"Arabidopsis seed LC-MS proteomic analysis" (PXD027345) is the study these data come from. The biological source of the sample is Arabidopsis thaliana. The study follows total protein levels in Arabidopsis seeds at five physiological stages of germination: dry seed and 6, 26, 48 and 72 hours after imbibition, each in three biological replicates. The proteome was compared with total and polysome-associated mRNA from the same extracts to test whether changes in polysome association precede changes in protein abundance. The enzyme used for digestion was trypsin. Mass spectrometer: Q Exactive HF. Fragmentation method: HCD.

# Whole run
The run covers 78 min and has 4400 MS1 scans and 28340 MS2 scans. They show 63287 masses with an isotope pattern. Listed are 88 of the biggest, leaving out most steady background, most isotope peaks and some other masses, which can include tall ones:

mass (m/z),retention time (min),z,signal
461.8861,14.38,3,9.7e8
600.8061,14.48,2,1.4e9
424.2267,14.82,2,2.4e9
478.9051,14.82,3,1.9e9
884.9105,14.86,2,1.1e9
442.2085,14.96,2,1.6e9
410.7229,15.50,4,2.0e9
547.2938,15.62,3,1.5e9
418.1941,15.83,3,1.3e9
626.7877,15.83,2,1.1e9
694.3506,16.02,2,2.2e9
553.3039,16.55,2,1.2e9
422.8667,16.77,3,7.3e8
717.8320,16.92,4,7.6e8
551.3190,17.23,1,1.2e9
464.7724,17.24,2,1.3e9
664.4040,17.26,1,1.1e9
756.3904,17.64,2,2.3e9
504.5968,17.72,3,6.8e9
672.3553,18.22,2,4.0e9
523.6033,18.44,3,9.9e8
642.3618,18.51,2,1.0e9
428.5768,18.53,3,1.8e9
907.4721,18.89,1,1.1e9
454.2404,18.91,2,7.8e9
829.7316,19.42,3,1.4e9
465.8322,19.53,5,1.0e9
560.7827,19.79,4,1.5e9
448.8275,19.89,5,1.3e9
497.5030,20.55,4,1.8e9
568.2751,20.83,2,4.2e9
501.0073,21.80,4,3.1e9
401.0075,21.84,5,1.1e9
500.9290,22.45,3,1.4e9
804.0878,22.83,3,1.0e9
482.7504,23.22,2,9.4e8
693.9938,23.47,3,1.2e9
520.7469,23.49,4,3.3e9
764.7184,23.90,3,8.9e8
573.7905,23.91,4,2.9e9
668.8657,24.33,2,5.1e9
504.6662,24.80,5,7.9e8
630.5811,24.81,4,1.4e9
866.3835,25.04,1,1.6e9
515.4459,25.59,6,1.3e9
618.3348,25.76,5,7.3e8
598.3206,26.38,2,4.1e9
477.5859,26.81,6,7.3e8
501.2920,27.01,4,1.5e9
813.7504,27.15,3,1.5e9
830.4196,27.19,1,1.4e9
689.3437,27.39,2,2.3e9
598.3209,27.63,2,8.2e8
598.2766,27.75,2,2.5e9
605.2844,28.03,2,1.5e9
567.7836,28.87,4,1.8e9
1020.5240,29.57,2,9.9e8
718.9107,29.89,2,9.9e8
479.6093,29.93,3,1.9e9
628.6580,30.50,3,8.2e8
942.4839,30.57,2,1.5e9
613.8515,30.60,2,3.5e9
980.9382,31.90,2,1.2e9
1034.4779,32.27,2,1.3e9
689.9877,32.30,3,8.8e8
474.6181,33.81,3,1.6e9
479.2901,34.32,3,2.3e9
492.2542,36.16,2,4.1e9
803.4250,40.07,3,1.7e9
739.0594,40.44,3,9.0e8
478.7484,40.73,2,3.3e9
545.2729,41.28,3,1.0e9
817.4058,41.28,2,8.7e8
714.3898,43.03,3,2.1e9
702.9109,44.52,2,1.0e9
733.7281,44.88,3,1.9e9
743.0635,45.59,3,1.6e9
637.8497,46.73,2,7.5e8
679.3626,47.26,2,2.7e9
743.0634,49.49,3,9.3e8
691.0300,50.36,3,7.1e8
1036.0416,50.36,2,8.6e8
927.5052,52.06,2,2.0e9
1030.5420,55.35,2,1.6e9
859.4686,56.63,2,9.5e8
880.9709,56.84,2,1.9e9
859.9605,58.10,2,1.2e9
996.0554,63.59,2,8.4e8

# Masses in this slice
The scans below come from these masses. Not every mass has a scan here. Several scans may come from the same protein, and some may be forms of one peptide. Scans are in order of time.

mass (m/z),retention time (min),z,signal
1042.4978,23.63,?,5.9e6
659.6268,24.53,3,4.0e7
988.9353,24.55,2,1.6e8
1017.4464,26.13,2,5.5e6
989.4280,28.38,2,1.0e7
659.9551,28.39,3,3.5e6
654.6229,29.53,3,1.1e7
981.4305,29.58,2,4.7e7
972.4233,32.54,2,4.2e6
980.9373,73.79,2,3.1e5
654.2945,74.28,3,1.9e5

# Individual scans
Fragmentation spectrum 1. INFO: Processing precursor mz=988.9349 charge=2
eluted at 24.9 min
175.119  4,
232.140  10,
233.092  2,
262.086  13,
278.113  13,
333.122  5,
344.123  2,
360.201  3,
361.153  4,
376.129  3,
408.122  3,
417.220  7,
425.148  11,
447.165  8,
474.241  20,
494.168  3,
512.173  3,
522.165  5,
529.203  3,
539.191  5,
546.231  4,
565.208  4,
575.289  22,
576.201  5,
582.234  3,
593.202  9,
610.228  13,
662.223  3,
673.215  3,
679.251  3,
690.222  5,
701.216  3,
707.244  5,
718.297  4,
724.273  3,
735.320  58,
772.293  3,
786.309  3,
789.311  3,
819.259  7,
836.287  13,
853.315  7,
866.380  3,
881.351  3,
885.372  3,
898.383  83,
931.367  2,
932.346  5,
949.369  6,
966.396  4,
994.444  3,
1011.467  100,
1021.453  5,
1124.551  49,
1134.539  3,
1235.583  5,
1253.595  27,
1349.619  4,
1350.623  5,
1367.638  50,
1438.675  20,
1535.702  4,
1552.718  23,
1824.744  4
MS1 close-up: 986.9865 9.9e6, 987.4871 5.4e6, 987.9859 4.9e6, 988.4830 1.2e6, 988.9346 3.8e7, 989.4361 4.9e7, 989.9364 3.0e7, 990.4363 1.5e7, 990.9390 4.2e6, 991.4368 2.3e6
Ion assignments: 175.119 y1 +R, 232.140 y2 +G, 360.201 y3 +Q, 417.220 y4 +G, 474.241 y5 +G, 575.289 y6 +T, 735.320 y7 +C[+57.0215], 898.383 y8 +Y, 1011.467 y9 +L, 1124.551 y10 +I, 1253.595 y11 +E, 1367.638 y12 +N, 1438.675 y13 +A, 1552.718 y14 +N, 278.113 b2 +YN, 425.148 b3 +M[+15.9949], 539.191 b4 +N, 610.228 b5 +A, 724.273 b6 +N, 853.315 b7 +E, 966.396 b8 +I, 718.297 y7-NH3, 881.351 y8-NH3, 994.444 y9-NH3, 1235.583 y11-H2O, 1349.619 y12-H2O, 1535.702 y14-NH3, 361.153 b3-CH4SO, 408.122 b3-NH3, 522.165 b4-NH3, 546.231 b5-CH4SO, 593.202 b5-NH3, 707.244 b6-NH3, 789.311 b7-CH4SO, 836.287 b7-NH3, 949.369 b8-NH3, 582.234 a5, 262.086 internal-NM[+15.9949], 333.122 internal-M[+15.9949]NA, 376.129 internal-NM[+15.9949]N, 447.165 internal-NM[+15.9949]NA, 1350.623 y12-H2O M+1
Putative peptide: YNM[+15.9949]NANEILYC[+57.0215]TGGQGR [0.99]

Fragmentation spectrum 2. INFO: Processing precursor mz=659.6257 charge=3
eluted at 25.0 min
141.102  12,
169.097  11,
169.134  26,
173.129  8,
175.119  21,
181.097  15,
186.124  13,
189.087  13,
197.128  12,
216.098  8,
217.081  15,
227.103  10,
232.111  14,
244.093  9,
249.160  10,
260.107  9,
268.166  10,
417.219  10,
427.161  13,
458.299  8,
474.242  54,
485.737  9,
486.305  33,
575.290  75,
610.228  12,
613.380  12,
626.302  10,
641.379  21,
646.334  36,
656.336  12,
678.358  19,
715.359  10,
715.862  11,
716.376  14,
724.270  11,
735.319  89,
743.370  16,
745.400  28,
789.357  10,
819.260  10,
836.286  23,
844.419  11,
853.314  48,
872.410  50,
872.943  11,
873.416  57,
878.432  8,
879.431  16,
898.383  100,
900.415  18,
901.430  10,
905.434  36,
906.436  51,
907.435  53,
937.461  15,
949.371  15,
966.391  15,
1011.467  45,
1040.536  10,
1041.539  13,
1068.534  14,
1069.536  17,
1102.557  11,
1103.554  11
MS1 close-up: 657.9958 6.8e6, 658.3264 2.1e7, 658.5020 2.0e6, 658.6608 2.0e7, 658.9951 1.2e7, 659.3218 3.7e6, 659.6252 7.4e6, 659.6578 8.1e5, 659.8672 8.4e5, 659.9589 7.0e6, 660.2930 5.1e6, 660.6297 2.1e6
Same neutral mass as scan 1, in a different charge state and at about the same time. Recurring here: scan 1's b8, y1, y4, y5, y6, y7, y8 and y9.
Ion assignments: 175.119 y1 +R, 417.219 y4 +GQG, 474.242 y5 +G, 575.290 y6 +T, 735.319 y7 +C[+57.0215], 898.383 y8 +Y, 1011.467 y9 +L, 610.228 b5, 724.270 b6 +N, 853.314 b7 +E, 966.391 b8 +I, 836.286 b7-NH3, 949.371 b8-NH3, 216.098 internal-TGG
Putative peptide: YNM[+15.9949]NANEILYC[+57.0215]TGGQGR [0.99]

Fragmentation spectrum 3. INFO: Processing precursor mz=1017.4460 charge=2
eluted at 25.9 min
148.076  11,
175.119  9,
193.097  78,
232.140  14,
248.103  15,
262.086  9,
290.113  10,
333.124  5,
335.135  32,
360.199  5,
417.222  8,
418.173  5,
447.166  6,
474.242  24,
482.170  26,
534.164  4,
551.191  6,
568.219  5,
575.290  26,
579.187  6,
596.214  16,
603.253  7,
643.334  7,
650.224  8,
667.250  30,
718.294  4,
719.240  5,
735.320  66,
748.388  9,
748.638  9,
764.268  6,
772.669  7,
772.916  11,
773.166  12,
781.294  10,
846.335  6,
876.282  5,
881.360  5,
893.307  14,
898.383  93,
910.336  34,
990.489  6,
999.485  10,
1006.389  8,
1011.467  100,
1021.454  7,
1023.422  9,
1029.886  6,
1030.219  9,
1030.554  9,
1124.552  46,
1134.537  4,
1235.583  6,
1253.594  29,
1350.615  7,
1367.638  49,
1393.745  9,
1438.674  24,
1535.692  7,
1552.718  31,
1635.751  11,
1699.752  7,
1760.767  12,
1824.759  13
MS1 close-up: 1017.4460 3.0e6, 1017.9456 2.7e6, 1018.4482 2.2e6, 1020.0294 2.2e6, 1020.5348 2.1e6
Ion assignments: 175.119 y1 +R, 232.140 y2 +G, 360.199 y3 +Q, 417.222 y4 +G, 474.242 y5 +G, 575.290 y6 +T, 735.320 y7 +C[+57.0215], 898.383 y8 +Y, 1011.467 y9 +L, 1124.552 y10 +I, 1253.594 y11 +E, 1367.638 y12 +N, 1438.674 y13 +A, 1552.718 y14 +N, 1699.752 y15 +M[+15.9949], 335.135 b2 +[+57.0215]-YN, 482.170 b3 +M[+15.9949], 596.214 b4 +N, 667.250 b5 +A, 781.294 b6 +N, 910.336 b7 +E, 1023.422 b8 +I, 718.294 y7-NH3, 881.360 y8-NH3, 1235.583 y11-H2O, 1350.615 y12-NH3, 1535.692 y14-NH3, 1635.751 y15-CH4SO, 418.173 b3-CH4SO, 579.187 b4-NH3, 603.253 b5-CH4SO, 650.224 b5-NH3, 764.268 b6-NH3, 846.335 b7-CH4SO, 893.307 b7-NH3, 1006.389 b8-NH3, 193.097 a1, 568.219 a4, 262.086 internal-NM[+15.9949], 333.124 internal-M[+15.9949]NA, 447.166 internal-NM[+15.9949]NA
Putative peptide: [+57.0215]-YNM[+15.9949]NANEILYC[+57.0215]TGGQGR [0.35]; alternatively none of these [0.65]

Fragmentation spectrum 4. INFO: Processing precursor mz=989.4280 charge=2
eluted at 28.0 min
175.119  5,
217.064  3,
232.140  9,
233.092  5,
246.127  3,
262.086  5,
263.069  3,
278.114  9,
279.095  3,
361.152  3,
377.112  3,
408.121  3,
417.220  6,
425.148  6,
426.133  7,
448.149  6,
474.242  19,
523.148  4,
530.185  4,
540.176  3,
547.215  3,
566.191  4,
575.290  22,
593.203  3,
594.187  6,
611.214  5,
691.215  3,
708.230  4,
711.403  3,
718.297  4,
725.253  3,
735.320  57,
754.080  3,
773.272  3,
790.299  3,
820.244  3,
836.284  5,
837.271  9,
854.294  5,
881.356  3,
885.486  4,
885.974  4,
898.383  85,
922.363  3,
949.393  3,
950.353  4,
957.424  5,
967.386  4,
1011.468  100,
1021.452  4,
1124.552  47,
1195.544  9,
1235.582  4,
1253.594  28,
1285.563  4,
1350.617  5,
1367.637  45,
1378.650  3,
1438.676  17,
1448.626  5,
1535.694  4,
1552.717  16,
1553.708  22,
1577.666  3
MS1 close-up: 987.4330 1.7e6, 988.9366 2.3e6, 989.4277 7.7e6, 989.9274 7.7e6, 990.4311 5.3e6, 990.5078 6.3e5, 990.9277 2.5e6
Relative to scan 2, this peptide measures about 0.99 Da heavier. The peaks in common include that scan's y1, y4, y5, y6, y7, y8 and y9. Moved by the same mass: scan 2's b5 to 611.214, b6 to 725.253, b7 to 854.294, b8 to 967.386.
Ion assignments: 175.119 y1 +R, 232.140 y2 +G, 417.220 y4 +GQ, 474.242 y5 +G, 575.290 y6 +T, 735.320 y7 +C[+57.0215], 898.383 y8 +Y, 1011.468 y9 +L, 1124.552 y10 +I, 1253.594 y11 +E, 1367.637 y12 +N, 1438.676 y13 +A, 1552.717 y14 +N, 279.095 b2 +YN[+0.9840], 426.133 b3 +M[+15.9949], 540.176 b4 +N, 611.214 b5 +A, 725.253 b6 +N, 854.294 b7 +E, 967.386 b8 +I, 718.297 y7-NH3, 881.356 y8-NH3, 1235.582 y11-H2O, 1350.617 y12-NH3, 1535.694 y14-NH3, 408.121 b3-H2O, 523.148 b4-NH3, 547.215 b5-CH4SO, 593.203 b5-H2O, 594.187 b5-NH3, 708.230 b6-NH3, 790.299 b7-CH4SO, 836.284 b7-H2O, 837.271 b7-NH3, 950.353 b8-NH3, 957.424 parent-CH4SO(2+), 262.086 internal-M[+15.9949]N, 263.069 internal-N[+0.9840]M[+15.9949], 377.112 internal-N[+0.9840]M[+15.9949]N, 425.148 internal-YC[+57.0215]T, 448.149 internal-N[+0.9840]M[+15.9949]NA, 1553.708 y14 M+1
Putative peptide: YN[+0.9840]M[+15.9949]NANEILYC[+57.0215]TGGQGR [0.80]; alternatively YNM[+15.9949]N[+0.9840]ANEILYC[+57.0215]TGGQGR [0.20]

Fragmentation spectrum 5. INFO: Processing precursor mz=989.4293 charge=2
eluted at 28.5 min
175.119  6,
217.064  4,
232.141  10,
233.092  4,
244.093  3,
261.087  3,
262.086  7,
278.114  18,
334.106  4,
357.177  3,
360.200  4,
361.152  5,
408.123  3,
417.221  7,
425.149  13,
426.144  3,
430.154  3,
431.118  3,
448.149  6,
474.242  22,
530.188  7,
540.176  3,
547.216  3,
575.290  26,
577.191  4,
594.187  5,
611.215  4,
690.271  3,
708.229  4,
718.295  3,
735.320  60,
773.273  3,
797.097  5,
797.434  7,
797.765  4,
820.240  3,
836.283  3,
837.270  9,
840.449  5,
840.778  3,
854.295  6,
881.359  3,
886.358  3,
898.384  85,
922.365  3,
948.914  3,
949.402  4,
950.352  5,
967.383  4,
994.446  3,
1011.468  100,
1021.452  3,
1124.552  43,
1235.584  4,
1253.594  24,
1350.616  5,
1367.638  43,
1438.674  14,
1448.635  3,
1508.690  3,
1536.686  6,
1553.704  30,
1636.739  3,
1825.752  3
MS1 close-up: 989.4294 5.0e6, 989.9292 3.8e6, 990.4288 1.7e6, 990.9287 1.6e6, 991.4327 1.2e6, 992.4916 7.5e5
Compared with scan 2, the neutral mass is about 0.99 Da heavier. Recurring here: that scan's y1, y4, y5, y6, y7, y8 and y9. Moved by the same mass: that scan's b5 to 611.215, b7 to 854.295, b8 to 967.383.
Ion assignments: 175.119 y1 +R, 232.141 y2 +G, 360.200 y3 +Q, 417.221 y4 +G, 474.242 y5 +G, 575.290 y6 +T, 735.320 y7 +C[+57.0215], 898.384 y8 +Y, 1011.468 y9 +L, 1124.552 y10 +I, 1253.594 y11 +E, 1367.638 y12 +N, 1438.674 y13 +A, 1553.704 y14 +N[+0.9840], 278.114 b2 +YN, 425.149 b3 +M[+15.9949], 540.176 b4 +N[+0.9840], 611.215 b5 +A, 854.295 b7 +NE, 967.383 b8 +I, 718.295 y7-NH3, 881.359 y8-NH3, 994.446 y9-NH3, 1235.584 y11-H2O, 1350.616 y12-NH3, 1536.686 y14-NH3, 1636.739 y15-CH4SO, 261.087 b2-NH3, 361.152 b3-CH4SO, 408.123 b3-NH3, 547.216 b5-CH4SO, 594.187 b5-NH3, 708.229 b6-NH3, 836.283 b7-H2O, 837.270 b7-NH3, 950.352 b8-NH3, 244.093 internal-NE, 262.086 internal-NM[+15.9949], 334.106 internal-M[+15.9949]N[+0.9840]A, 357.177 internal-NEI, 430.154 internal-N[+0.9840]ANE, 448.149 internal-NM[+15.9949]N[+0.9840]A
Putative peptide: YNM[+15.9949]N[+0.9840]ANEILYC[+57.0215]TGGQGR [0.99]

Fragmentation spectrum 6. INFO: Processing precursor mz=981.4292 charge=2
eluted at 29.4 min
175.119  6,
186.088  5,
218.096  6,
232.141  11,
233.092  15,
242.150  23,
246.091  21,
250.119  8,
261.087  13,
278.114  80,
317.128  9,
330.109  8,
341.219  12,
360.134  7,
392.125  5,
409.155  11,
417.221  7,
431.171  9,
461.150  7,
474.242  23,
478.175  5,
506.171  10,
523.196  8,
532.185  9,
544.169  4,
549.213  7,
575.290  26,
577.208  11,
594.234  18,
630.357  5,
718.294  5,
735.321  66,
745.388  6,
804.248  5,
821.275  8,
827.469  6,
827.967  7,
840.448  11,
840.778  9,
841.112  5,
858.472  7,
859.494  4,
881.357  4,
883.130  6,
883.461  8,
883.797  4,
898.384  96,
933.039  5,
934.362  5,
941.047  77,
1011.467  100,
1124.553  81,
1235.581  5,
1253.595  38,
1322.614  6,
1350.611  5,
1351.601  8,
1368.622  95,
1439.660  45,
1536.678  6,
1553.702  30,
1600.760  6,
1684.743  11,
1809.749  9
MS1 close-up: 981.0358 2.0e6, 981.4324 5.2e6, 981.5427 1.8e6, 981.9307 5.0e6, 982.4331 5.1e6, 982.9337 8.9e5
Compared with scan 5, the neutral mass is about 16.00 Da lighter. Shared peaks include that scan's y5, y6, y7, y8, y9, y10, y11 and y14. Moved by the same mass: scan 5's b3 to 409.155.
Ion assignments: 175.119 y1 +R, 232.141 y2 +G, 417.221 y4 +GQ, 474.242 y5 +G, 575.290 y6 +T, 735.321 y7 +C[+57.0215], 898.384 y8 +Y, 1011.467 y9 +L, 1124.553 y10 +I, 1253.595 y11 +E, 1368.622 y12 +N[+0.9840], 1439.660 y13 +A, 1553.702 y14 +N, 1684.743 y15 +M, 278.114 b2 +YN, 409.155 b3 +M, 523.196 b4 +N, 594.234 b5 +A, 718.294 y7-NH3, 881.357 y8-NH3, 1235.581 y11-H2O, 1350.611 y12-H2O, 1351.601 y12-NH3, 1536.678 y14-NH3, 261.087 b2-NH3, 392.125 b3-NH3, 506.171 b4-NH3, 577.208 b5-NH3, 821.275 b7-NH3, 934.362 b8-NH3, 250.119 a2, 186.088 internal-NA, 218.096 internal-NM-CO, 246.091 internal-NM, 317.128 internal-MNA, 360.134 internal-NMN, 431.171 internal-NMNA
Putative peptide: YNMNAN[+0.9840]EILYC[+57.0215]TGGQGR [0.99]

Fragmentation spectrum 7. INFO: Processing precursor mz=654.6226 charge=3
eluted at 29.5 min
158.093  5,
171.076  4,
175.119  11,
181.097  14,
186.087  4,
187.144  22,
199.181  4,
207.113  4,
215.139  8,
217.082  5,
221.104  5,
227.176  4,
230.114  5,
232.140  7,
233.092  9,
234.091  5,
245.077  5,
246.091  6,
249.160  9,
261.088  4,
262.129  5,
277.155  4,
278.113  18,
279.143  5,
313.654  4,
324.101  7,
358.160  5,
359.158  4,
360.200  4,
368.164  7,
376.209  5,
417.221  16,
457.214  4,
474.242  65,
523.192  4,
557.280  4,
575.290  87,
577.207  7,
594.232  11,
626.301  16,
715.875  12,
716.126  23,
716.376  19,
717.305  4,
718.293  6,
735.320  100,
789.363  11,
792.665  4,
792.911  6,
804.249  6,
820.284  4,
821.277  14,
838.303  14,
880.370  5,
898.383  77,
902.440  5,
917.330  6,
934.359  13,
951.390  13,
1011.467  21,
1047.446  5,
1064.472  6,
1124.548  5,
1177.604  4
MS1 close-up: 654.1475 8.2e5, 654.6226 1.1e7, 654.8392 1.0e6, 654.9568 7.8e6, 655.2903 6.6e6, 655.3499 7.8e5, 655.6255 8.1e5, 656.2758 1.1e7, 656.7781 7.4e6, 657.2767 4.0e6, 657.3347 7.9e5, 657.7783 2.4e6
The same neutral mass as scan 6, at another charge and at about the same time. Shared peaks include scan 6's y2, y4, y5, y6, y7, y8, y9 and y10.
Ion assignments: 175.119 y1 +R, 232.140 y2 +G, 360.200 y3 +Q, 417.221 y4 +G, 474.242 y5 +G, 575.290 y6 +T, 735.320 y7 +C[+57.0215], 368.164 y7(2+), 898.383 y8 +Y, 1011.467 y9 +L, 1124.548 y10 +I, 278.113 b2 +YN, 523.192 b4 +MN, 594.232 b5 +A, 838.303 b7 +N[+0.9840]E, 951.390 b8 +I, 1064.472 b9 +L, 158.093 y1-NH3, 457.214 y5-NH3, 557.280 y6-H2O, 279.143 y6-H2O(2+), 717.305 y7-H2O, 718.293 y7-NH3, 359.158 y7-H2O(2+), 880.370 y8-H2O, 261.088 b2-NH3, 577.207 b5-NH3, 821.277 b7-NH3, 934.359 b8-NH3, 1047.446 b9-NH3, 186.087 internal-NA, 199.181 internal-IL-CO, 217.082 internal-N[+0.9840]E-CO, 227.176 internal-IL, 245.077 internal-N[+0.9840]E, 246.091 internal-NM, 249.160 internal-LY-CO, 277.155 internal-LY, 324.101 internal-YC[+57.0215], 358.160 internal-N[+0.9840]EI
Putative peptide: YNMNAN[+0.9840]EILYC[+57.0215]TGGQGR [0.85]; alternatively YNMN[+0.9840]ANEILYC[+57.0215]TGGQGR [0.10]

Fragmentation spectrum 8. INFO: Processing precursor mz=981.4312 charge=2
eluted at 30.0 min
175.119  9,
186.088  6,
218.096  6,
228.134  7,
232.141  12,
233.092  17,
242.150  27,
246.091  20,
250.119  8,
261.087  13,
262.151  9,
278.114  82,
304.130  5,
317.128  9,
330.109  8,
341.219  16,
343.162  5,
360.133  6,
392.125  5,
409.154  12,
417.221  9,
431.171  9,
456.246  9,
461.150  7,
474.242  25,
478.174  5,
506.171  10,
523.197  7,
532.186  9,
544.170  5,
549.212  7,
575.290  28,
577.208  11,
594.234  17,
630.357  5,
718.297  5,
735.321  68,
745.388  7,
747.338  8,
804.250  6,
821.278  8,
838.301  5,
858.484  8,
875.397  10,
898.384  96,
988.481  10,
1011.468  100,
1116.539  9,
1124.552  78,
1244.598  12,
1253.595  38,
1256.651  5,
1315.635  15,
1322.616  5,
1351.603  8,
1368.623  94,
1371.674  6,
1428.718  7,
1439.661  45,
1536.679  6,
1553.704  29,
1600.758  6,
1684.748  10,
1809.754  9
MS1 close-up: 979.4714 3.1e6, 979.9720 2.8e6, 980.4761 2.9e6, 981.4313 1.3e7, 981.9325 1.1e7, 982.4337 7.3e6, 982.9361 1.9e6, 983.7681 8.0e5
The same neutral mass as scan 7, in a different charge state and at about the same time. Recurring here: scan 7's y2, y4, y5, y6, y7, y8, y9 and y10.
Ion assignments: 175.119 y1 +R, 232.141 y2 +G, 417.221 y4 +GQ, 474.242 y5 +G, 575.290 y6 +T, 735.321 y7 +C[+57.0215], 898.384 y8 +Y, 1011.468 y9 +L, 1124.552 y10 +I, 1253.595 y11 +E, 1368.623 y12 +N[+0.9840], 1439.661 y13 +A, 1553.704 y14 +N, 1684.748 y15 +M, 278.114 b2 +YN, 409.154 b3 +M, 523.197 b4 +N, 594.234 b5 +A, 838.301 b7 +N[+0.9840]E, 718.297 y7-NH3, 1351.603 y12-NH3, 1536.679 y14-NH3, 261.087 b2-NH3, 392.125 b3-NH3, 506.171 b4-NH3, 577.208 b5-NH3, 821.278 b7-NH3, 250.119 a2, 186.088 internal-NA, 218.096 internal-NM-CO, 246.091 internal-NM, 317.128 internal-MNA, 360.133 internal-NMN, 431.171 internal-NMNA
Putative peptide: YNMNAN[+0.9840]EILYC[+57.0215]TGGQGR [0.99]

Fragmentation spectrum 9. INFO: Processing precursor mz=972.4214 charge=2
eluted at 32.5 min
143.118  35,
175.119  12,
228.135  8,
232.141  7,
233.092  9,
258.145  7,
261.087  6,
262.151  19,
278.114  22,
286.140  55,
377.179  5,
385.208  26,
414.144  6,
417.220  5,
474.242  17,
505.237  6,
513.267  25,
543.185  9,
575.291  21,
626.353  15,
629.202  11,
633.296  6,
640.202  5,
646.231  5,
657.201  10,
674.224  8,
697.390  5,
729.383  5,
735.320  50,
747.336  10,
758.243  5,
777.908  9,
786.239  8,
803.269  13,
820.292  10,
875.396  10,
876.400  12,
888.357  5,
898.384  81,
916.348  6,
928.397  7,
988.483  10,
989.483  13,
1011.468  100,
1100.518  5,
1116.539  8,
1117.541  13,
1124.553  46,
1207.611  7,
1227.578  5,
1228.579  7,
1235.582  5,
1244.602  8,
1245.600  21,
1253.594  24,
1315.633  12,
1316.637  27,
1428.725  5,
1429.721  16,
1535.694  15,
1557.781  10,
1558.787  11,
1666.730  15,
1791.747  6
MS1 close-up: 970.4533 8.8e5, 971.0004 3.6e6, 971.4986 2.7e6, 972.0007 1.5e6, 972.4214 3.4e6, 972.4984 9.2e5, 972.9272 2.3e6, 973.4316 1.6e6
Ion assignments: 175.119 y1 +R, 232.141 y2 +G, 417.220 y4 +GQ, 474.242 y5 +G, 575.291 y6 +T, 735.320 y7 +C[+57.0215], 898.384 y8 +Y, 1011.468 y9 +L, 1124.553 y10 +I, 1253.594 y11 +E, 1535.694 y14 +NAN[-17.0265], 1666.730 y15 +M, 278.114 b2 +YN, 820.292 b7, 1235.582 y11-H2O, 261.087 b2-NH3, 674.224 b6-NH3, 803.269 b7-NH3, 916.348 b8-NH3, 414.144 internal-MNAN[-17.0265]
Putative peptide: YNMNAN[-17.0265]EILYC[+57.0215]TGGQGR [0.35]; alternatively YNMN[-17.0265]ANEILYC[+57.0215]TGGQGR [0.35]; alternatively none of these [0.30]

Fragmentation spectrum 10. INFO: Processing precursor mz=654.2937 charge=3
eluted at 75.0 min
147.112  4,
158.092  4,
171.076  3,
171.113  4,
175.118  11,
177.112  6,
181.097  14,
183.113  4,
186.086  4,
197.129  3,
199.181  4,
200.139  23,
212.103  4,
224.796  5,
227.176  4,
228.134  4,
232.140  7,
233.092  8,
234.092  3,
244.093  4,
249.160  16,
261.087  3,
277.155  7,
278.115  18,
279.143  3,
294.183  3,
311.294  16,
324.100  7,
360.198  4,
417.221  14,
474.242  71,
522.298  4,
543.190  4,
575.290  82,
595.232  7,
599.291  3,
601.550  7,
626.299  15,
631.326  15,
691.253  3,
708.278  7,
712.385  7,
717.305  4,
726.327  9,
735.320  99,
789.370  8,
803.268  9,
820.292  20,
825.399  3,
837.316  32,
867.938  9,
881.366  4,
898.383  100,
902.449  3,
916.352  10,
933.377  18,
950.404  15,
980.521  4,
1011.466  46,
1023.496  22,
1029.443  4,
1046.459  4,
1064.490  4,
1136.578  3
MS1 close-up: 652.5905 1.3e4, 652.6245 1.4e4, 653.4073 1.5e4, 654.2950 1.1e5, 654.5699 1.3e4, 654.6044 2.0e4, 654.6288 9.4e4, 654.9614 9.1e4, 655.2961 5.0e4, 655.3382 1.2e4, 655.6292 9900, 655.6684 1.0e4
Relative to scan 6, the neutral mass is about 0.98 Da lighter. Recurring here: scan 6's y1, y2, y4, y5, y6, y7, y8 and y9.
Ion assignments: 175.118 y1 +R, 232.140 y2 +G, 360.198 y3 +Q, 417.221 y4 +G, 474.242 y5 +G, 575.290 y6 +T, 735.320 y7 +C[+57.0215], 898.383 y8 +Y, 1011.466 y9 +L, 278.115 b2 +YN, 708.278 b6, 837.316 b7 +E, 950.404 b8 +I, 158.092 y1-NH3, 279.143 y6-H2O(2+), 717.305 y7-H2O, 261.087 b2-NH3, 691.253 b6-NH3, 820.292 b7-NH3, 933.377 b8-NH3, 1046.459 b9-NH3, 186.086 internal-NA, 199.181 internal-IL-CO, 227.176 internal-IL, 244.093 internal-NE, 249.160 internal-LY-CO, 277.155 internal-LY, 324.100 internal-YC[+57.0215]
Putative peptide: YNMNANEILYC[+57.0215]TGGQGR [0.99]

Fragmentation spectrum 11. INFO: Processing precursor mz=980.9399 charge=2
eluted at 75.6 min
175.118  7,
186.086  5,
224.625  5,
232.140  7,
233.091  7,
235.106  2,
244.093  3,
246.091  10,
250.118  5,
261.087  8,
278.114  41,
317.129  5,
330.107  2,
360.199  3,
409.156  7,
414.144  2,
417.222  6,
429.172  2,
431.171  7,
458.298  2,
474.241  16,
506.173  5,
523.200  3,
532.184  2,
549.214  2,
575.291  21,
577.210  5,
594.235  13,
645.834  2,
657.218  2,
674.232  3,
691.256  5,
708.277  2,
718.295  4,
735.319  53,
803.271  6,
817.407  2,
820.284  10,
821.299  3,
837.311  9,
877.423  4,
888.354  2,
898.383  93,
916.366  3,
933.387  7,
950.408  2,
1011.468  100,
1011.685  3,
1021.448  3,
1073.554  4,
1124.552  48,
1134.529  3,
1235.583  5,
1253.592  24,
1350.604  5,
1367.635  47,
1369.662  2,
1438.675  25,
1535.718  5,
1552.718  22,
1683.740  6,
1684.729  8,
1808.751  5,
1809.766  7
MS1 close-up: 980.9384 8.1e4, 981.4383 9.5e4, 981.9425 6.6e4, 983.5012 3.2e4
The same neutral mass as scan 10, at another charge. Recurring here: scan 10's y2, y3, y4, y5, y6, y7, y8 and y9.
Ion assignments: 175.118 y1 +R, 232.140 y2 +G, 360.199 y3 +Q, 417.222 y4 +G, 474.241 y5 +G, 575.291 y6 +T, 735.319 y7 +C[+57.0215], 898.383 y8 +Y, 1011.468 y9 +L, 1124.552 y10 +I, 1253.592 y11 +E, 1367.635 y12 +N, 1438.675 y13 +A, 1552.718 y14 +N, 1683.740 y15 +M, 278.114 b2 +YN, 409.156 b3 +M, 523.200 b4 +N, 594.235 b5 +A, 708.277 b6 +N, 837.311 b7 +E, 950.408 b8 +I, 718.295 y7-NH3, 1235.583 y11-H2O, 1350.604 y12-NH3, 261.087 b2-NH3, 506.173 b4-NH3, 577.210 b5-NH3, 691.256 b6-NH3, 820.284 b7-NH3, 933.387 b8-NH3, 250.118 a2, 186.086 internal-NA, 244.093 internal-NE, 246.091 internal-NM, 317.129 internal-MNA, 429.172 internal-NANE, 431.171 internal-NMNA, 1684.729 y15 M+1
Putative peptide: YNMNANEILYC[+57.0215]TGGQGR [0.99]

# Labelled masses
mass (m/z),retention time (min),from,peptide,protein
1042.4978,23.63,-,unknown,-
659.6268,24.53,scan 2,YNM[+15.9949]NANEILYC[+57.0215]TGGQGR,CRC
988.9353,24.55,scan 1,YNM[+15.9949]NANEILYC[+57.0215]TGGQGR,CRC
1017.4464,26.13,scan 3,[+57.0215]-YNM[+15.9949]NANEILYC[+57.0215]TGGQGR (only a guess),"CRC, if the peptide is right"
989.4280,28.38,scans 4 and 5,YNM[+15.9949]N[+0.9840]ANEILYC[+57.0215]TGGQGR,CRC
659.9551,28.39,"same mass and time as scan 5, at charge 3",YNM[+15.9949]N[+0.9840]ANEILYC[+57.0215]TGGQGR,CRC
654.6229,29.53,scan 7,YNMNAN[+0.9840]EILYC[+57.0215]TGGQGR (site uncertain),CRC
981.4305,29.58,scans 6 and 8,YNMNAN[+0.9840]EILYC[+57.0215]TGGQGR,CRC
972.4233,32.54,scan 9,YNMNAN[-17.0265]EILYC[+57.0215]TGGQGR (only a guess),"CRC, if the peptide is right"
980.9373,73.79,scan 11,YNMNANEILYC[+57.0215]TGGQGR,CRC
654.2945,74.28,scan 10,YNMNANEILYC[+57.0215]TGGQGR,CRC